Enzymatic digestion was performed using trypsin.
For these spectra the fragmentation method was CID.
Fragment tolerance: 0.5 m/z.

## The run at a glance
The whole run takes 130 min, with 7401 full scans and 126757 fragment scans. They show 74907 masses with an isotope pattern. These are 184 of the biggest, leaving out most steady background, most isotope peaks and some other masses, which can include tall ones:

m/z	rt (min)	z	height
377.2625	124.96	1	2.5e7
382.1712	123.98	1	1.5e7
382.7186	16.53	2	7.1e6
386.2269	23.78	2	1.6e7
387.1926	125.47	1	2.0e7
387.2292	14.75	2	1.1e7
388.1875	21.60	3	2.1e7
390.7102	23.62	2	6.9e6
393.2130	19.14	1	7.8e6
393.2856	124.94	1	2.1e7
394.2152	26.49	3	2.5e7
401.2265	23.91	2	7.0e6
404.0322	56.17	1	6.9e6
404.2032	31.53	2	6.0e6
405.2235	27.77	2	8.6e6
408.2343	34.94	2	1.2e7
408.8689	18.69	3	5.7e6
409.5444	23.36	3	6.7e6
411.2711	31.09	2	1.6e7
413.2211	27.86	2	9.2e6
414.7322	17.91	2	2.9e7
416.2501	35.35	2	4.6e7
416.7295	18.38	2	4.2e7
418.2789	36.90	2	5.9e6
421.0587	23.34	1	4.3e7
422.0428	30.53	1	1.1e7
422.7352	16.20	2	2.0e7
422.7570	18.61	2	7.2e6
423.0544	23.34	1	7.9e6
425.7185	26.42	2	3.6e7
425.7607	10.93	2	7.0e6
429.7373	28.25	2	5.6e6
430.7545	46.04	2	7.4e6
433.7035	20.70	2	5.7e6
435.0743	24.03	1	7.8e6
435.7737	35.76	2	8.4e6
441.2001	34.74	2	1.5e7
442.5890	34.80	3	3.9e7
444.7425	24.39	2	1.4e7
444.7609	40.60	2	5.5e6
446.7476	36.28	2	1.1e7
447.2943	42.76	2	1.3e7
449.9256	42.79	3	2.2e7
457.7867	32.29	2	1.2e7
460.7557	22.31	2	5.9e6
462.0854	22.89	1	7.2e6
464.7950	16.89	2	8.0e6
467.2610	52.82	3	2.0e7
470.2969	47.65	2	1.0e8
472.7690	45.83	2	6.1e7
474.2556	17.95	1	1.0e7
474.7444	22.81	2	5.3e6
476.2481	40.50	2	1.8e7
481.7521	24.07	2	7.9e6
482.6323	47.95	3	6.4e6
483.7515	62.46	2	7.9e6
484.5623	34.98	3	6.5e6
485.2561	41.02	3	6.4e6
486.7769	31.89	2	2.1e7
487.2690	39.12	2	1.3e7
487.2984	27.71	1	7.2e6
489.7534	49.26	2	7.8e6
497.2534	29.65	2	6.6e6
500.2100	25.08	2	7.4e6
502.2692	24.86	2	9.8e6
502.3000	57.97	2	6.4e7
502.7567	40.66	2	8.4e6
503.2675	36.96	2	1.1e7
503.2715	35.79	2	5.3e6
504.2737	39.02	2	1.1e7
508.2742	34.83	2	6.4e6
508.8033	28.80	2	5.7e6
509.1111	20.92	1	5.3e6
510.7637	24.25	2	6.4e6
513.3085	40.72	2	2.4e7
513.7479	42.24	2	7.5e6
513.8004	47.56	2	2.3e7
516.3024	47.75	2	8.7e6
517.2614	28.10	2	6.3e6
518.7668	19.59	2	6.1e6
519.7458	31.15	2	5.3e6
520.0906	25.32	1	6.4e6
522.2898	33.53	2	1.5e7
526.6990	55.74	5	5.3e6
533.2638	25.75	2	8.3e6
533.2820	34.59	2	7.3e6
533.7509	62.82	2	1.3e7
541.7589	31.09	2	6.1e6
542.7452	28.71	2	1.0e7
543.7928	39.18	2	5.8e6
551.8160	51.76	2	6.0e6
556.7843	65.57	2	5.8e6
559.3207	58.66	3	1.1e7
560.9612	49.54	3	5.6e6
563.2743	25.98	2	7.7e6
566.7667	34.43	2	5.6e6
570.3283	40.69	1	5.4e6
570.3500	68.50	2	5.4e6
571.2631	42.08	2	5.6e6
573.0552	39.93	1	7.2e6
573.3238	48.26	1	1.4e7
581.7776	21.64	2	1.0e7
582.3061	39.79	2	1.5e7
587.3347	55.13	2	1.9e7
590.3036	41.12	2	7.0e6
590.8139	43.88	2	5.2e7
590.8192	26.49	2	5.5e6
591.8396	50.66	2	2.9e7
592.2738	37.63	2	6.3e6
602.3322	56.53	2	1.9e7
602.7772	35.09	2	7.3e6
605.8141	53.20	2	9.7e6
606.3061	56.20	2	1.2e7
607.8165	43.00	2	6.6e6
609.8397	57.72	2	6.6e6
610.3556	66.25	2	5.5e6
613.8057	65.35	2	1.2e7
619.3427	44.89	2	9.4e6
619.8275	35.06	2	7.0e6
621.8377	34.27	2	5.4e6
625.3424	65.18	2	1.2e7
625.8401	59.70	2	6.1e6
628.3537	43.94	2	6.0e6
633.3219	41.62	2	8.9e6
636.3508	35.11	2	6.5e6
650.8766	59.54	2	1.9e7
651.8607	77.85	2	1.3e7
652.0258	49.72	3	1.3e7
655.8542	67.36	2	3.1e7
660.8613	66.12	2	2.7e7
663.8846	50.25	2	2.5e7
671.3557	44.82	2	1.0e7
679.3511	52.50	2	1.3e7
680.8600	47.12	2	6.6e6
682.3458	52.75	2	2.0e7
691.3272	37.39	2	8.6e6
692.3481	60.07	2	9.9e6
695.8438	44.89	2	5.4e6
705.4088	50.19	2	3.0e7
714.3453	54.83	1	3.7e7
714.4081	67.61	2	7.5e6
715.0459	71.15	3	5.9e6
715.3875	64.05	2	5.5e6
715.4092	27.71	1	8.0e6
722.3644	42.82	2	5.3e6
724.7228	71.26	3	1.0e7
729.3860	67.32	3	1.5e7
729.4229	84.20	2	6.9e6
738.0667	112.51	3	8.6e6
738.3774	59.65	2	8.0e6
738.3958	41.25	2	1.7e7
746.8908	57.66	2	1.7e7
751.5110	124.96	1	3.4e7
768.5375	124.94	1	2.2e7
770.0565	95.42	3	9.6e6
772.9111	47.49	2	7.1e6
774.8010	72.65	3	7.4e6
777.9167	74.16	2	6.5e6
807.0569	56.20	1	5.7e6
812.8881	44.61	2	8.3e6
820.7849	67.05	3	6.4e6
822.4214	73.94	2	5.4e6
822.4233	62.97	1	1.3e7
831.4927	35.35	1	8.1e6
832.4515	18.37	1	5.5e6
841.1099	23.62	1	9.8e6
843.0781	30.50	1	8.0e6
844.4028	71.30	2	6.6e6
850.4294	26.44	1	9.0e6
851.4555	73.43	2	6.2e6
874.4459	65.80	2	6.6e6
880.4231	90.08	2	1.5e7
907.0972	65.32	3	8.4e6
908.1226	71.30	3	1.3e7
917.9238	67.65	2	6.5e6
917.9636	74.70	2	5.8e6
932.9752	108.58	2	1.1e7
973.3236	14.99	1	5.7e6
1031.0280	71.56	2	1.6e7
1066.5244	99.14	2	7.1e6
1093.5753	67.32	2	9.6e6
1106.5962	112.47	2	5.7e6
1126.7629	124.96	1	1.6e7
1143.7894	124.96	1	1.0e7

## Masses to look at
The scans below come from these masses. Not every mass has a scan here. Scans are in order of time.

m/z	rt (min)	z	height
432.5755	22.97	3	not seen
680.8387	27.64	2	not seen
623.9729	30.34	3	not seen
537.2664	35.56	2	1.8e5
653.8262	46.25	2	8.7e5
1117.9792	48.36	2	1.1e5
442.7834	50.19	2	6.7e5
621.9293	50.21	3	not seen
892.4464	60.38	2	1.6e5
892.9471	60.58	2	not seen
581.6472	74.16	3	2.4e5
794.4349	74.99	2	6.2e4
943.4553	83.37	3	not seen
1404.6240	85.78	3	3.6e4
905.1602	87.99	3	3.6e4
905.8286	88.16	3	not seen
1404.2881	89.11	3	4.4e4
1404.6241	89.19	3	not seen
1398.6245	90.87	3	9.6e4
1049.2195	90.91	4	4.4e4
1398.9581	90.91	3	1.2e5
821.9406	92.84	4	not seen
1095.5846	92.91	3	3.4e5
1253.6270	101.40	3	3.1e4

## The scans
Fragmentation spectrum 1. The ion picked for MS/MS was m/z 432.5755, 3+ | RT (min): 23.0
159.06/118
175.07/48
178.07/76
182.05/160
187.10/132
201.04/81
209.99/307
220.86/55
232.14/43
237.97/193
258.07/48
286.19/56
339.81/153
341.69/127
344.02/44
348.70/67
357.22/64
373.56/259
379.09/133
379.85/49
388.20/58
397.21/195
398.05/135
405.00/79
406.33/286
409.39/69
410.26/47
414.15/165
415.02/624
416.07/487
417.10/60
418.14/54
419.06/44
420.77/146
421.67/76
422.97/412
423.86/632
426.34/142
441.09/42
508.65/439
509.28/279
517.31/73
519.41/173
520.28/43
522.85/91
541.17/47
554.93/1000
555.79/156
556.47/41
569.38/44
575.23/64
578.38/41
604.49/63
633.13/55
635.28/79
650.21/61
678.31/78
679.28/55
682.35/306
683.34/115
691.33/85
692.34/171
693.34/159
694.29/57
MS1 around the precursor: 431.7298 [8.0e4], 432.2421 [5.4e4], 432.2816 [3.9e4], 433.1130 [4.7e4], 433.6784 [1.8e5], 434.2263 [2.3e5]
Explained peaks:
569.38,y5
357.22,y7^2 +GS
519.41,y11^2
554.93,y12^2 +A
604.49,y13^2 +V
187.10,b2 +SV
258.07,b3 +A
159.06,a2
First choice: SVAPAGVGSSHVVK via the M+1 peak - 99%

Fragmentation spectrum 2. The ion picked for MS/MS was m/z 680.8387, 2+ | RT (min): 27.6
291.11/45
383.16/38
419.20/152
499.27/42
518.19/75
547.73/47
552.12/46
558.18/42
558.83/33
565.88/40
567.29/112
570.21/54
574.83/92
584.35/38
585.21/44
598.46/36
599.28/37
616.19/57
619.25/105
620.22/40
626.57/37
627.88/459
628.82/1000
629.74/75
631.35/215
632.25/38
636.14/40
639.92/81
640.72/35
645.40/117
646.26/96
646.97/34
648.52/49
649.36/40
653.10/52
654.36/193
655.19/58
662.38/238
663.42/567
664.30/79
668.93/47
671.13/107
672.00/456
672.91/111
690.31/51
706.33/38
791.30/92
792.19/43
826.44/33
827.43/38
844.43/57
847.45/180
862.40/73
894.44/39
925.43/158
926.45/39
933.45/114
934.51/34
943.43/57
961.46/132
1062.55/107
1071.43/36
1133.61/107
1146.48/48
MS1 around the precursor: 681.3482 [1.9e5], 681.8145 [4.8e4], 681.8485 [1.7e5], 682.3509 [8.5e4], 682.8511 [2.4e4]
Explained peaks:
619.25,y6
690.31,y7 +A
791.30,y8 +T
862.40,y9 +A
933.45,y10 +A
1146.48,y12 +NV
499.27,b5
570.21,b6 +A
844.43,y9-18
654.36,b7-17
943.43,a10
672.00,p-18^2
620.22,y6 13C
655.19,b7-17 13C
792.19,y8 13C
934.51,y10 13C
First choice: TINVAATADNGGEK - 90%

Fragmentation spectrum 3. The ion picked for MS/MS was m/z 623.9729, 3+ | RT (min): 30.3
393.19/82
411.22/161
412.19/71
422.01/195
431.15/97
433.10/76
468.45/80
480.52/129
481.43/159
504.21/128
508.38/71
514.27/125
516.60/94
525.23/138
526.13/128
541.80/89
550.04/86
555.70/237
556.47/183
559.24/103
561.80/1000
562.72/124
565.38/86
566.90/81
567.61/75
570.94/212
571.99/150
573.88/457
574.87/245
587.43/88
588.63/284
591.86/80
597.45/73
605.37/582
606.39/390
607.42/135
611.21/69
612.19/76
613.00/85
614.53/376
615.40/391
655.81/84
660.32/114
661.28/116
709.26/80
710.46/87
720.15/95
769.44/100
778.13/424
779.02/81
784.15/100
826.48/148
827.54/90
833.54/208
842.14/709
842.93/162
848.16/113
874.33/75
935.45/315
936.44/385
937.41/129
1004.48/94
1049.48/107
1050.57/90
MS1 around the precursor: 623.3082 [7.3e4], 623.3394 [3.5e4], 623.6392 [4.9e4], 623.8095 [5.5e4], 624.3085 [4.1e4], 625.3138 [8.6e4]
Explained peaks:
431.15,y3 +QQR
559.24,y4 +Q
660.32,y5 +T
541.80,y9^2
778.13,y13^2
842.14,y14^2 +Q
561.80,y14^3
605.37,b11^2
655.81,b12^2 +T
720.15,b13^2 +Q
784.15,b14^2 +Q
848.16,b15^2 +Q
First choice: SVQC[Carbamidomethyl]QALHGDITQQQR via the M+1 peak - 99%

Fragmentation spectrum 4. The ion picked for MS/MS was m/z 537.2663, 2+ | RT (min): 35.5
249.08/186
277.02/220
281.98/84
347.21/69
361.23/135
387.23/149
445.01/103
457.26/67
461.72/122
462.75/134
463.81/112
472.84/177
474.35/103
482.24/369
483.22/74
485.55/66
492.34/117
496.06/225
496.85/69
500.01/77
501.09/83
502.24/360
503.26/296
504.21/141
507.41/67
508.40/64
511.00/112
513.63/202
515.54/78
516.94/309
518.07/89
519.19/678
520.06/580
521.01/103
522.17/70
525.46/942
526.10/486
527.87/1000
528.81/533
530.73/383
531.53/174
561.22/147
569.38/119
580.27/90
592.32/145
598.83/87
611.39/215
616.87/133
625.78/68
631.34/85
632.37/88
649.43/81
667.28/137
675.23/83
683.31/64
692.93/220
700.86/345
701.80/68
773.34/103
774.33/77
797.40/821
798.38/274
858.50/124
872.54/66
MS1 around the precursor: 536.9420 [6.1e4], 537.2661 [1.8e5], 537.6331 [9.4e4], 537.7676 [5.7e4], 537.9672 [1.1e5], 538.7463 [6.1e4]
Explained peaks:
482.24,y4
611.39,y5 +E
797.40,y7 +GE
277.02,b2 +FE
592.32,b5 +GEE
249.08,a2
527.87,p-18^2
483.22,y4 13C
798.38,y7 13C
First choice: FEGEEPLPR - 95%

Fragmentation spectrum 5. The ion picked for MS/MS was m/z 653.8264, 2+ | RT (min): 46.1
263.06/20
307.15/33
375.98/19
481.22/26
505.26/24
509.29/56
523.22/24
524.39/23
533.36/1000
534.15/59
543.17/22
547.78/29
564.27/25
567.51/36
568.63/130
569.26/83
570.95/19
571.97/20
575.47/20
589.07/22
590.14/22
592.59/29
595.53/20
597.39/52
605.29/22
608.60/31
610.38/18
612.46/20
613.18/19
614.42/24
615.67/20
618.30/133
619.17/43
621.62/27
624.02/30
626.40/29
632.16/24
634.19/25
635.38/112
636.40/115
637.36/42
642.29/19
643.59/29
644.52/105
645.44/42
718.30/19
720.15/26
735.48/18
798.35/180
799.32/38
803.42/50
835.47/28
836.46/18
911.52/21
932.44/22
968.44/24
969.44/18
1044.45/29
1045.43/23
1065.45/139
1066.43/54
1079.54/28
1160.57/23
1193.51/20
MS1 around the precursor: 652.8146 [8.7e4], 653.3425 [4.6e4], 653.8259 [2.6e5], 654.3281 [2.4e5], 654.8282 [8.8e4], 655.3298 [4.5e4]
Explained peaks:
307.15,y2 +C[Carbamidomethyl]K
564.27,y4 +QE
798.35,y6 +FS
911.52,y7 +I
968.44,y8 +G
1065.45,y9 +P
533.36,y9^2
568.63,y10^2 +A
597.39,y11^2 +G
509.29,b6
1160.57,b11
634.19,y5-17
644.52,p-18^2
799.32,y6 13C
969.44,y8 13C
1066.43,y9 13C
First choice: IGAPGIFSQEC[Carbamidomethyl]K - 99%

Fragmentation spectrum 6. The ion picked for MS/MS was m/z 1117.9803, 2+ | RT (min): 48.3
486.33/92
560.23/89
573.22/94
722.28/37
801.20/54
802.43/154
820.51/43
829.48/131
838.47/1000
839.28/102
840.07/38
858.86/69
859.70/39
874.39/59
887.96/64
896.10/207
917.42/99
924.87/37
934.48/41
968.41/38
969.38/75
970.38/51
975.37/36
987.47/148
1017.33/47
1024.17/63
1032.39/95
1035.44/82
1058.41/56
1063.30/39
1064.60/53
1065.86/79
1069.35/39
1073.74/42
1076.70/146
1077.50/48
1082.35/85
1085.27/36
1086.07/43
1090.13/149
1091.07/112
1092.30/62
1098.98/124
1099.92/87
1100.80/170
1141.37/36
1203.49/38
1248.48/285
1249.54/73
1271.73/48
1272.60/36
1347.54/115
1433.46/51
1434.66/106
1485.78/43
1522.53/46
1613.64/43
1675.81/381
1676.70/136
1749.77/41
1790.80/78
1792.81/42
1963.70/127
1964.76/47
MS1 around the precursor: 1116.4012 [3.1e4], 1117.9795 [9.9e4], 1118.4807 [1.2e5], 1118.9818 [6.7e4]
Explained peaks:
486.33,y4
802.43,y8
917.42,y9 +D
1032.39,y10 +D
1248.48,y12 +SE
1347.54,y13 +V
1434.66,y14 +S
1675.81,y17 +PGS
838.47,y17^2
1790.80,y18 +D
896.10,y18^2
560.23,b5
801.20,b8 +PGS
987.47,b10 +SV
1203.49,b12 +SE
1433.46,b14 +DD
1749.77,b18
1963.70,b20 +TL
829.48,y17-18^2
969.38,b10-18
1249.54,y12 13C
1676.70,y17 13C
1964.76,b20 13C
First choice: TDDIDPGSSVSEDDGGSDTLPR - 90%

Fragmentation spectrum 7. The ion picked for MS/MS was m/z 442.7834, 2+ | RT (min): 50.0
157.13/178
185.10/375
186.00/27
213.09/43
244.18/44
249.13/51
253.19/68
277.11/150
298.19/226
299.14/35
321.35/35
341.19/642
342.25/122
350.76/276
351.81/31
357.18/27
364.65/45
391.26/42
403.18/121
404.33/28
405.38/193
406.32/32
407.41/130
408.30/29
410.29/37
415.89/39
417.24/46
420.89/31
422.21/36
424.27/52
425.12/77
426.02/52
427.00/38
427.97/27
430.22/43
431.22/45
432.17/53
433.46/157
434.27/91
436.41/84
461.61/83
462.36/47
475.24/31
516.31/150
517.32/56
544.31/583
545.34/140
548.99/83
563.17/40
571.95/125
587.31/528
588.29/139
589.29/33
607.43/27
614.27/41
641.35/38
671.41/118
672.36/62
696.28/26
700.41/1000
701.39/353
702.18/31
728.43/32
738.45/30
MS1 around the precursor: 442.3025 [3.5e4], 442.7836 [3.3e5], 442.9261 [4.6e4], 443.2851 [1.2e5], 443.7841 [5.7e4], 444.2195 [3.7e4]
Explained peaks:
244.18,y2 +PK
341.19,y3 +P
587.31,y5 +FV
700.41,y6 +L
350.76,y6^2
407.41,y7^2 +L
185.10,b2 +AL
298.19,b3 +L
544.31,b5 +FV
641.35,b6 +P
738.45,b7 +P
157.13,a2
417.24,a4
516.31,a5
545.34,b5 13C
588.29,y5 13C
701.39,y6 13C
First choice: ALLFVPPK - 98%

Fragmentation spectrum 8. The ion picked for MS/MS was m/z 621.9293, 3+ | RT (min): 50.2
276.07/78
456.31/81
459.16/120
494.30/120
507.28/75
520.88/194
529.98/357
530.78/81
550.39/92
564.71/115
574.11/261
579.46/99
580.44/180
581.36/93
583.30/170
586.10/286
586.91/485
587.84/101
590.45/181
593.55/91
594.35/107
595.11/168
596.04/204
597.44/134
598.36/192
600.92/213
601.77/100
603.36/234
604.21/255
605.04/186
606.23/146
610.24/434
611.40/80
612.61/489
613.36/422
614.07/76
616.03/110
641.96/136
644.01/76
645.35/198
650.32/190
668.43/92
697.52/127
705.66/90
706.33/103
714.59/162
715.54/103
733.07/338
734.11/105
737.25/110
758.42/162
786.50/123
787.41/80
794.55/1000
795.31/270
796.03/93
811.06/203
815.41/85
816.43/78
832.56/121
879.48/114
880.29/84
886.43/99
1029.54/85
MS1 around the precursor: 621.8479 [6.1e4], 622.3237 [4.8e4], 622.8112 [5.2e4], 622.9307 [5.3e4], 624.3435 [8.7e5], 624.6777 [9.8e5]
Explained peaks:
737.25,y5
494.30,y7^2 +HI
529.98,y8^2 +A
714.59,y11^2 +QQL
794.55,y12^2 +C[Carbamidomethyl]
276.07,b2 +DC[Carbamidomethyl]
507.28,b8^2
650.32,y4 or y10^2
First choice: DC[Carbamidomethyl]C[Carbamidomethyl]QQLAHISEWC[Carbamidomethyl]R via the M+1 peak - 99%

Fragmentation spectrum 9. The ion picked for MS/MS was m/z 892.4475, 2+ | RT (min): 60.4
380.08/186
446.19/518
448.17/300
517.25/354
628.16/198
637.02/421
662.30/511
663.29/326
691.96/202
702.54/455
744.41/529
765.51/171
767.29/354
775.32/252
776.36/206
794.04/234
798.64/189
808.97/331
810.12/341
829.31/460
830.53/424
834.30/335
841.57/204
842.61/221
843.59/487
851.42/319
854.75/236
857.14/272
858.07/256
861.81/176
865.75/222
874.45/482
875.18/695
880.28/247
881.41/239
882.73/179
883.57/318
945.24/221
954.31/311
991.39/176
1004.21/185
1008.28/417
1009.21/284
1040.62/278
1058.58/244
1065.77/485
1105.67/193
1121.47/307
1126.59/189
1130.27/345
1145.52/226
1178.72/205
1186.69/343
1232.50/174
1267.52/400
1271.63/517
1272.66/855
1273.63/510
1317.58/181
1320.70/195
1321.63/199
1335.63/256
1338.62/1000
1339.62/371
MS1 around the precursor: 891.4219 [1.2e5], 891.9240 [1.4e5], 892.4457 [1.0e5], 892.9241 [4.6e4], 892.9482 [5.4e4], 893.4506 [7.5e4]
Explained peaks:
446.19,y4
517.25,y5 +A
744.41,y8 +GGL
843.59,y9 +V
1058.58,y11 +SQ
1145.52,y12 +S
1232.50,y13 +S
1267.52,b13
1338.62,b14 +A
1320.70,b14-18
1321.63,b14-17
1040.62,b10 or y11-18
883.57,p-18^2
1339.62,b14 13C
First choice: GYAFLSSSQVGGLAPDSK - 90%

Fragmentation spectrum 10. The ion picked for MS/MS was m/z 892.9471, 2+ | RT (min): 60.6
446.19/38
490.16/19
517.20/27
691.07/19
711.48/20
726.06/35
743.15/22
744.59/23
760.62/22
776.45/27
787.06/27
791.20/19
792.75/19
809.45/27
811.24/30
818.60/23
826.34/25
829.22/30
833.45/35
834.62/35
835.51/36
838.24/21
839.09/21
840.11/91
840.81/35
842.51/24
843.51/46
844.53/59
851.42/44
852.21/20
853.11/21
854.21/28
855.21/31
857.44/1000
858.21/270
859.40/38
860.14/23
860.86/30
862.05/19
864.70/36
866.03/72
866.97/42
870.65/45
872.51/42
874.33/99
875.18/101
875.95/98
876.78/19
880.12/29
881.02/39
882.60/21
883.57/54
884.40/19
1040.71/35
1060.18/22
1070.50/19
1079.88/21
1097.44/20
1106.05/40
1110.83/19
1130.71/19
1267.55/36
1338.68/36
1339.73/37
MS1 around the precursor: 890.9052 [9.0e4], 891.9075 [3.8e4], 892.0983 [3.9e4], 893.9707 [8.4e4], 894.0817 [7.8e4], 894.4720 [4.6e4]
Explained peaks:
446.19,y4
517.20,y5 +A
843.51,y9
1097.44,b11
1267.55,b13 +GL
1338.68,b14 +A
826.34,y9-17
1339.73,b14 13C
First choice: GYAFLSSSQVGGLAPDSK via the M+1 peak - 50%

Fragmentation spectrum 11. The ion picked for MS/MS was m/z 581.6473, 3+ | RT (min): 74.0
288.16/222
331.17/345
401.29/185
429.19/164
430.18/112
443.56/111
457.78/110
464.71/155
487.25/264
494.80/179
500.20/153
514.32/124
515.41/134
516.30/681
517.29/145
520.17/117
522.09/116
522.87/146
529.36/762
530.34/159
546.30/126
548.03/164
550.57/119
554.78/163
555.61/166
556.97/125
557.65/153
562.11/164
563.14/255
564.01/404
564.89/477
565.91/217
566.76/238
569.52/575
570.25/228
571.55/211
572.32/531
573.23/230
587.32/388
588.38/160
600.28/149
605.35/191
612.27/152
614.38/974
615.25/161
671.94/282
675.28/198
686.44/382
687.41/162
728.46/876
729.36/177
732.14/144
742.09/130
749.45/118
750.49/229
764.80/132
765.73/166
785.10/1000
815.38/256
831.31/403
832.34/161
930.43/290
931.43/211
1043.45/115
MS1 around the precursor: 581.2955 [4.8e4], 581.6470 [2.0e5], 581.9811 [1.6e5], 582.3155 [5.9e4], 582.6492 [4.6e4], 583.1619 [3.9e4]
Explained peaks:
288.16,y2 +LR
401.29,y3 +L
516.30,y4 +D
587.32,y5 +A
686.44,y6 +V
815.38,y7 +E
564.89,y10^2 +IEA
429.19,b7^2
464.71,b8^2 +A
529.36,b9^2 +E
614.38,b11^2 +VA
671.94,b12^2 +D
785.10,b14^2 +LL
728.46,b13^2 or b6
517.29,y4 13C
588.38,y5 13C
687.41,y6 13C
First choice: TRDELIEAEVADLLR - 99%

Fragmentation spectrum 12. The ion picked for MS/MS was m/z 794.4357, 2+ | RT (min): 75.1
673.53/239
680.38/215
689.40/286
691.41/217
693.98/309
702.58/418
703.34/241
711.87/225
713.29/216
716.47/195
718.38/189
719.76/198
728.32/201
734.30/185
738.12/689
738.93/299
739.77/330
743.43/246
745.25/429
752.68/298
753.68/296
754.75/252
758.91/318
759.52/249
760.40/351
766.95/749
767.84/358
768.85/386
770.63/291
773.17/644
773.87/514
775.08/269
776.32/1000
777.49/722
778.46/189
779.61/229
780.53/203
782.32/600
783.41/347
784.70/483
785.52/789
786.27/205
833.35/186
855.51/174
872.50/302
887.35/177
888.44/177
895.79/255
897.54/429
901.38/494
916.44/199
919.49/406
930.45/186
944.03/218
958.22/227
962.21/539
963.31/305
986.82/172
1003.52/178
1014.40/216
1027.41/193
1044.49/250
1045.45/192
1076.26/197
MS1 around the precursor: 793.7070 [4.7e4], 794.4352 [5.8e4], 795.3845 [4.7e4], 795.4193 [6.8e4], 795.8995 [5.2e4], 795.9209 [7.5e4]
Explained peaks:
691.41,y6
919.49,y8 +DI
738.12,y13^2
897.54,b8
785.52,p-18^2
First choice: ILIDDVDIC[Carbamidomethyl]TIGLK - 90%

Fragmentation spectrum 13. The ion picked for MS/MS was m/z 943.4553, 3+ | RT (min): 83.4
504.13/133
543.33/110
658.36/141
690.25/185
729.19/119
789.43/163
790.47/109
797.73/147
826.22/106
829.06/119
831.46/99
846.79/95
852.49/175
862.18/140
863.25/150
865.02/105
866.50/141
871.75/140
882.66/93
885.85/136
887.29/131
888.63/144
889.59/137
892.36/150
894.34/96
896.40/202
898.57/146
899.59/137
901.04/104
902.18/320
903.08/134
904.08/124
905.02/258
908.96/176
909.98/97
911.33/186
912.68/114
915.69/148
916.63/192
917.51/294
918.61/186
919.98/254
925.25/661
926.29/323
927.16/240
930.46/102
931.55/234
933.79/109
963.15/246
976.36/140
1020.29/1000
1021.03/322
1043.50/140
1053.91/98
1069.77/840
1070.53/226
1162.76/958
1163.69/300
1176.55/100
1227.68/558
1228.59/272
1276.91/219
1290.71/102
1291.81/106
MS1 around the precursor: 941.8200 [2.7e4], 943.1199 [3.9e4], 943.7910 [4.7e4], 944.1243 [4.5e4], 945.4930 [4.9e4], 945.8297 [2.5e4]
Explained peaks:
1020.29,y19^2
1069.77,y20^2 +V
1162.76,y21^2 +W
1276.91,y23^2 +VE
504.13,b4
690.25,b5 +W
902.18,b15^2
First choice: C[Carbamidomethyl]DVEWVDAEDPLFLLYTSGSTGKPK via the M+1 peak - 65%

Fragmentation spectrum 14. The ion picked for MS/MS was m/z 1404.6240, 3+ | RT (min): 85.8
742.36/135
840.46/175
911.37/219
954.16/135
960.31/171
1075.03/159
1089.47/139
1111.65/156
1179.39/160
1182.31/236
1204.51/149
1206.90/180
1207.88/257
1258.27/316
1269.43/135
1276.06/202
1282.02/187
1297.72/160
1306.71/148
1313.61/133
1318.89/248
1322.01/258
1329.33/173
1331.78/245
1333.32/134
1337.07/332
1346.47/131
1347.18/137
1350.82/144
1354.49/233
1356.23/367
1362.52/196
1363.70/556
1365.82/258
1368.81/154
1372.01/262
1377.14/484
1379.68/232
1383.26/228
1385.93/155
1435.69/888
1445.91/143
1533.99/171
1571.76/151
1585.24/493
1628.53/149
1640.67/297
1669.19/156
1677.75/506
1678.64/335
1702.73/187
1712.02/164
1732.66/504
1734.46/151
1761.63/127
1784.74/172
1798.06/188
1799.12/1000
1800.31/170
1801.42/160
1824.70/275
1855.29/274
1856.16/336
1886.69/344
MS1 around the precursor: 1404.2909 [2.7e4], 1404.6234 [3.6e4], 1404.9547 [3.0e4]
Explained peaks: no ion series assigned
First choice: unknown

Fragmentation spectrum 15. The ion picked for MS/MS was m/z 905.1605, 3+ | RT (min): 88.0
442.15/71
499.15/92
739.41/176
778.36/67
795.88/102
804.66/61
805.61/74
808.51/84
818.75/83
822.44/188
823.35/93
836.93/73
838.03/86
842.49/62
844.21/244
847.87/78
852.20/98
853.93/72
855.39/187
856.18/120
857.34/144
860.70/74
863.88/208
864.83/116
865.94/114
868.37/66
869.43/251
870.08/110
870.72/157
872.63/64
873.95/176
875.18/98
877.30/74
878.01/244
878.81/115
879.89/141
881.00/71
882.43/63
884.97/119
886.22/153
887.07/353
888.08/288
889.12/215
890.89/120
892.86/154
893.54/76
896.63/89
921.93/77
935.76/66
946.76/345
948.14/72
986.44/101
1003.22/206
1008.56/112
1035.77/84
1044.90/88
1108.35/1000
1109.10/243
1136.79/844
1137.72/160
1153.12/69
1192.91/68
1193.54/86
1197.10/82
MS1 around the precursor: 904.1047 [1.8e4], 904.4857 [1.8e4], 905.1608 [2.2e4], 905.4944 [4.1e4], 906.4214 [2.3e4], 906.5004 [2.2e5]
Explained peaks:
946.76,y19^2
1003.22,y20^2 +L
1108.35,y22^2 +PL
739.41,y22^3
1136.79,y23^2 +G
442.15,b5
499.15,b6 +G
822.44,b9 +PLL
808.51,b18-18^2
1193.54,y11 or y24^2
823.35,b9 13C
First choice: AAADLGPLLDPSAAVSALAFHSIGPVPR - 90%

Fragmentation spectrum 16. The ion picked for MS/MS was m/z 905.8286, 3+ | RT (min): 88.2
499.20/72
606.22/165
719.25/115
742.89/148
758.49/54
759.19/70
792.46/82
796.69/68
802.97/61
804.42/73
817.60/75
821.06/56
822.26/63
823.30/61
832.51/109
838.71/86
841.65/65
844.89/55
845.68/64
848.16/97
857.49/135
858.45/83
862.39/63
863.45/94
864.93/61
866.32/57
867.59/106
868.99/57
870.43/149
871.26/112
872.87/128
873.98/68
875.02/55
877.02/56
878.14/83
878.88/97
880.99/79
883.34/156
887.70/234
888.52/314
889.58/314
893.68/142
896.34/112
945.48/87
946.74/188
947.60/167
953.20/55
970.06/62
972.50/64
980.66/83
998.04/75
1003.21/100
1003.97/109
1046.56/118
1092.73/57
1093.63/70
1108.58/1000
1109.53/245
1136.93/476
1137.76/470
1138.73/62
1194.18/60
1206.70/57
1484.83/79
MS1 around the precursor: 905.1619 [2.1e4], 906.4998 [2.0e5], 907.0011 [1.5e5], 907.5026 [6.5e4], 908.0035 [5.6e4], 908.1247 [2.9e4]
Explained peaks:
862.39,y8
888.52,y18^2
946.74,y19^2 +D
1003.21,y20^2 +L
1108.58,y22^2 +PL
1136.93,y23^2 +G
499.20,b6
817.60,b18^2
804.42,b9-18
1093.63,a12
First choice: AAADLGPLLDPSAAVSALAFHSIGPVPR via the M+2 peak - 70%

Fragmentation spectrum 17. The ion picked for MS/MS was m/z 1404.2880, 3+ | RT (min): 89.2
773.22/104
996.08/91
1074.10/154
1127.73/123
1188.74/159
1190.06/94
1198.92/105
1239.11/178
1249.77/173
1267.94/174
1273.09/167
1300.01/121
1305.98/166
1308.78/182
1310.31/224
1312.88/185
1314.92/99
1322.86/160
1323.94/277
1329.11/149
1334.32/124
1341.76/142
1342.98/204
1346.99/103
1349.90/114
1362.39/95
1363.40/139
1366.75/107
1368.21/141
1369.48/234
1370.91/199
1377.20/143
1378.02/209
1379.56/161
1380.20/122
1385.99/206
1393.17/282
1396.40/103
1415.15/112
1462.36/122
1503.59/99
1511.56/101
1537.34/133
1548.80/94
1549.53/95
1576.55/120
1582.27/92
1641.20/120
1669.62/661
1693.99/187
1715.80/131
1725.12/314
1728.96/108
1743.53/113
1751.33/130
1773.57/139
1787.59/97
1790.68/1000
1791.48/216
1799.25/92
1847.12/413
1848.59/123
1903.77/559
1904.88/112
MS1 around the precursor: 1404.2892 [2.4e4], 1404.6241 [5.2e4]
Explained peaks:
1188.74,y10
1074.10,y18^2
1198.92,y20^2 +SY
1249.77,y21^2 +T
1576.55,y26^2
1641.20,y27^2 +E
1669.62,y28^2 +G
1790.68,y30^2 +NQ
1847.12,y31^2 +L
1903.77,y32^2 +L
1511.56,b25^2
1848.59,b31^2
First choice: M[Oxidation]QELLNQGETEEFFTSYDEVHESFDDMGLQENLLR via the M+1 peak - 65% / M[Oxidation]QELLN[Deamidated]QGETEEFFTSYDEVHESFDDMGLQENLLR - 15%

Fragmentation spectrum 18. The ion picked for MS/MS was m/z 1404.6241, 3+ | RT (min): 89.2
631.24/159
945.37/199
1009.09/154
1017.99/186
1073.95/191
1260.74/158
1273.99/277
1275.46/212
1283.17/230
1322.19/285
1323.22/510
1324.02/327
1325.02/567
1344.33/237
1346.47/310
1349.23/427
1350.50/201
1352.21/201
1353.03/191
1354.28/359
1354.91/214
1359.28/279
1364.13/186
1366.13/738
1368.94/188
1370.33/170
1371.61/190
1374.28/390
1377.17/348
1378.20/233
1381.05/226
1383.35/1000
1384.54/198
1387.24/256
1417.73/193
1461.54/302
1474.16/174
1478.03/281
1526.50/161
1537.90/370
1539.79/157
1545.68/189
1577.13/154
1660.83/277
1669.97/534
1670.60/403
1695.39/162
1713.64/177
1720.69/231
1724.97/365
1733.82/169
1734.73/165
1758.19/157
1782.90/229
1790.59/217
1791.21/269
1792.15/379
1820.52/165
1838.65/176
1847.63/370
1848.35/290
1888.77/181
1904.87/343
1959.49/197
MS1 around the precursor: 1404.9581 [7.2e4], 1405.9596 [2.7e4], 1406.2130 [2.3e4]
Explained peaks: no ion series assigned
First choice: unidentified

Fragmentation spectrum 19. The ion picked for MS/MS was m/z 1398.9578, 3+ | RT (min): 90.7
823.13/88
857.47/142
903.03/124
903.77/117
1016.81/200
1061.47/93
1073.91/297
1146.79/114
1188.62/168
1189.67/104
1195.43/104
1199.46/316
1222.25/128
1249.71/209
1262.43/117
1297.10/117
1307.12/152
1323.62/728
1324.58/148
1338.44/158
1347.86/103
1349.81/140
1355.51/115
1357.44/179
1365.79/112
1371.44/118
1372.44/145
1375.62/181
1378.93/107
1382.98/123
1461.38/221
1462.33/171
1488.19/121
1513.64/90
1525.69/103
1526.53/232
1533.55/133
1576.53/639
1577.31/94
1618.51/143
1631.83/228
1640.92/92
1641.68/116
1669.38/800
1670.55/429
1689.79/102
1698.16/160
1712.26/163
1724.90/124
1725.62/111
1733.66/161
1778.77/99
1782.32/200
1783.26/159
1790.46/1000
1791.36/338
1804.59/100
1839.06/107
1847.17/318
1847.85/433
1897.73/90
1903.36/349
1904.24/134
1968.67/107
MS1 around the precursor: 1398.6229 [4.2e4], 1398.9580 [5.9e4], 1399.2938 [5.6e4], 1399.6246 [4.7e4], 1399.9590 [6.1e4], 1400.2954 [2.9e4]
Explained peaks:
903.03,y15^2
1199.46,y20^2
1323.62,y22^2 +FT
1526.53,y25^2 +EEF
1576.53,y26^2 +T
1641.68,y27^2 +E
1669.38,y28^2 +G
1733.66,y29^2 +Q
1790.46,y30^2 +N
1847.17,y31^2 +L
1968.67,y33^2 +EL
1355.51,y34^3 +Q
857.47,b7
1146.79,b19^2
1372.44,b23^2
1897.73,b32^2
First choice: MQELLNQGETEEFFTSYDEVHESFDDMGLQEN[Deamidated]LLR - 50% / MQELLNQGETEEFFTSYDEVHESFDDMGLQENLLR via the M+1 peak - 25% / MQELLNQGETEEFFTSYDEVHESFDDMGLQ[Deamidated]ENLLR - 10%

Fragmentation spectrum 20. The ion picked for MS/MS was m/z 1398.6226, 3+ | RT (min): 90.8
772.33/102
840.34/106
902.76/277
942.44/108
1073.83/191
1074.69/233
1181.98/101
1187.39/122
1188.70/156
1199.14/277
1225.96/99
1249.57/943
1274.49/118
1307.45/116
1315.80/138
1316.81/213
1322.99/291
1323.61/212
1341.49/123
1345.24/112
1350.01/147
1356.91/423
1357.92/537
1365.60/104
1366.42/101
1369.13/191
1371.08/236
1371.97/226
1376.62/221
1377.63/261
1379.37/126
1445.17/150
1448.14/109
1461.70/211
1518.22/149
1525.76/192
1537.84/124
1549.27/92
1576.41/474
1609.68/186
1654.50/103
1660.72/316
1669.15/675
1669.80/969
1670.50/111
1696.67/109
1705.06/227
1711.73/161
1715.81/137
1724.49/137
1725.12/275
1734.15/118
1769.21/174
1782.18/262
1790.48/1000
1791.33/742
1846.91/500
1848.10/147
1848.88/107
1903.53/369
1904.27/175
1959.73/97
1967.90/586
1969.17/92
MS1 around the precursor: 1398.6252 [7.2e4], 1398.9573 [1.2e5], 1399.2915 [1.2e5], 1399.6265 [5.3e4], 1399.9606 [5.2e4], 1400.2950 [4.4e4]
Explained peaks:
772.33,y6
942.44,y8 +GL
1188.70,y10 +DM
1537.84,y13 +SFD
1199.14,y20^2
1249.57,y21^2 +T
1322.99,y22^2 +F
1525.76,y25^2 +EEF
1576.41,y26^2 +T
1669.15,y28^2 +GE
1790.48,y30^2 +NQ
1846.91,y31^2 +L
1903.53,y32^2 +L
1967.90,y33^2 +E
1696.67,b14
1711.73,b29^2
840.34,b7-17
1073.83,y9 or y18^2
First choice: MQELLNQGETEEFFTSYDEVHESFDDMGLQENLLR - 90%

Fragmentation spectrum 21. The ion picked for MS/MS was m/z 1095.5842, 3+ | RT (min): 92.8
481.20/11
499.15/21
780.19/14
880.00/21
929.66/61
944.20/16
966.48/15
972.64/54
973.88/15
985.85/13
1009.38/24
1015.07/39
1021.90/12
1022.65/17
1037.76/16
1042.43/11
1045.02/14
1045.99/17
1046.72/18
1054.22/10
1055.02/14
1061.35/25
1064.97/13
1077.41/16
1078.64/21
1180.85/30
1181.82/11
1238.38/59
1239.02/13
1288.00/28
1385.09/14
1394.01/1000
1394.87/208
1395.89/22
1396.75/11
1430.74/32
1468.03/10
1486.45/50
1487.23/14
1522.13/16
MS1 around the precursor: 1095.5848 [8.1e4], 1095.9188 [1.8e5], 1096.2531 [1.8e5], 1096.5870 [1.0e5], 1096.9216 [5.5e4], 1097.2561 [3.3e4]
Explained peaks:
1430.74,y13
880.00,y16^2 +SLK
972.64,y19^2 +GGA
1078.64,y21^2 +LV
1180.85,y23^2 +GF
1238.38,y24^2 +D
1288.00,y25^2 +V
1394.01,y27^2 +PD
929.66,y27^3
1486.45,y29^2 +GQ
1015.07,y30^3 +A
499.15,b5
First choice: ELAGQPDVDGFLVGGASLKPEFIDIINAATVK - 90%

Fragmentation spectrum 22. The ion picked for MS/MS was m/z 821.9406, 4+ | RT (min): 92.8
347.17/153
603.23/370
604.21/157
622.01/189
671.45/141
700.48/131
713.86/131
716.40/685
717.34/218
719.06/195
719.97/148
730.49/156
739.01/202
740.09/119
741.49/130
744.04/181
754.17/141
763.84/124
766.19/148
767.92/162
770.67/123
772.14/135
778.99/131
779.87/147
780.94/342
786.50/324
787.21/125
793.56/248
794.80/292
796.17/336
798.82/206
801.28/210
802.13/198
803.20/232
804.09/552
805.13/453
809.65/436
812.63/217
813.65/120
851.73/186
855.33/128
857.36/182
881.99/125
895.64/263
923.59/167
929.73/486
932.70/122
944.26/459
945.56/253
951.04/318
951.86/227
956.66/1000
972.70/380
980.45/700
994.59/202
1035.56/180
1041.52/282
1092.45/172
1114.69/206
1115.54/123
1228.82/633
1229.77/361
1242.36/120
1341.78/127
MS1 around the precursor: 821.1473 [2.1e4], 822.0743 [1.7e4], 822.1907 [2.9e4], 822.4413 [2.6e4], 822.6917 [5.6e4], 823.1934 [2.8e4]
Explained peaks:
347.17,y3 +TVK
603.23,y6 +NAA
716.40,y7 +I
779.87,y14^2
972.70,y19^2
929.73,y27^3
1242.36,b12
763.84,b16^2
1114.69,b22^2
1228.82,b24^2 +ID
944.26,y9 or y18^2
1341.78,b26^2 or b13
604.21,y6 13C
717.34,y7 13C
First choice: ELAGQPDVDGFLVGGASLKPEFIDIINAATVK - 90%

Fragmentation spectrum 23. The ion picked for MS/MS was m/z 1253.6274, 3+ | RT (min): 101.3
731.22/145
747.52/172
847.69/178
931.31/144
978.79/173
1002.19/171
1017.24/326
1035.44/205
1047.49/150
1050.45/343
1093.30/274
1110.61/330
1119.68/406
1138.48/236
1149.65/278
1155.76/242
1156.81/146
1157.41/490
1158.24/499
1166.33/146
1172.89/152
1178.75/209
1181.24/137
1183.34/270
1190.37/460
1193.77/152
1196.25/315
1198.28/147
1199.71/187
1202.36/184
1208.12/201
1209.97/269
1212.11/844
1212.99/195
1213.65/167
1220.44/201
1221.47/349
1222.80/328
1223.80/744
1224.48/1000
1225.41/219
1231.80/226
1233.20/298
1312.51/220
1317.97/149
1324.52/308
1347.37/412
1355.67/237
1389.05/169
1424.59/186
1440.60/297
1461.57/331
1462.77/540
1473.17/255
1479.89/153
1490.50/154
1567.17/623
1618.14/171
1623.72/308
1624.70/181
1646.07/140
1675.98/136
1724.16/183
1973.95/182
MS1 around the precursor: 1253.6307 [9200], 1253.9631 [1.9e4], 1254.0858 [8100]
Explained peaks:
1461.57,y13
931.31,y17^2
1017.24,y19^2 +TA
1138.48,y21^2 +EI
1223.80,y23^2 +GN
1324.52,y25^2 +MA
1389.05,y26^2 +E
1002.19,y28^3 +IL
1567.17,y29^2 +E
1623.72,y30^2 +L
1110.61,b10
1312.51,b12 +MA
1213.65,a11
First choice: ESAPQLEILEMAGNEITAEAAKPLAEC[Carbamidomethyl]LTAMQSLK via the M+1 peak - 70%

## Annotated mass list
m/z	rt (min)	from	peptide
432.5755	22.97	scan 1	SVAPAGVGSSHVVK via the M+1 peak
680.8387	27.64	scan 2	TINVAATADNGGEK
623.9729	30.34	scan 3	SVQC[Carbamidomethyl]QALHGDITQQQR via the M+1 peak
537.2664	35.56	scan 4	FEGEEPLPR
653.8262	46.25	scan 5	IGAPGIFSQEC[Carbamidomethyl]K
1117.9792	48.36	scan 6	TDDIDPGSSVSEDDGGSDTLPR
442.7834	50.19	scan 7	ALLFVPPK
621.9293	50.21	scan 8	DC[Carbamidomethyl]C[Carbamidomethyl]QQLAHISEWC[Carbamidomethyl]R via the M+1 peak
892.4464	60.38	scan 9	GYAFLSSSQVGGLAPDSK
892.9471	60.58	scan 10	GYAFLSSSQVGGLAPDSK via the M+1 peak (uncertain)
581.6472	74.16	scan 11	TRDELIEAEVADLLR
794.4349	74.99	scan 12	ILIDDVDIC[Carbamidomethyl]TIGLK
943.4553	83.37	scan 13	C[Carbamidomethyl]DVEWVDAEDPLFLLYTSGSTGKPK via the M+1 peak (uncertain)
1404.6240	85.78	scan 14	unlabelled
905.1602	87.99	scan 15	AAADLGPLLDPSAAVSALAFHSIGPVPR
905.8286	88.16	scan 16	AAADLGPLLDPSAAVSALAFHSIGPVPR via the M+2 peak (uncertain)
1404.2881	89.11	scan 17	M[Oxidation]QELLNQGETEEFFTSYDEVHESFDDMGLQENLLR via the M+1 peak (uncertain)
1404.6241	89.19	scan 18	unlabelled
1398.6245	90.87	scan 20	MQELLNQGETEEFFTSYDEVHESFDDMGLQENLLR
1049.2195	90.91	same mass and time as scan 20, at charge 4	MQELLNQGETEEFFTSYDEVHESFDDMGLQENLLR
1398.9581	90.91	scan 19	MQELLNQGETEEFFTSYDEVHESFDDMGLQEN[Deamidated]LLR (uncertain)
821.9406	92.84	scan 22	ELAGQPDVDGFLVGGASLKPEFIDIINAATVK
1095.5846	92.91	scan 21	ELAGQPDVDGFLVGGASLKPEFIDIINAATVK
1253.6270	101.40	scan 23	ESAPQLEILEMAGNEITAEAAKPLAEC[Carbamidomethyl]LTAMQSLK via the M+1 peak (uncertain)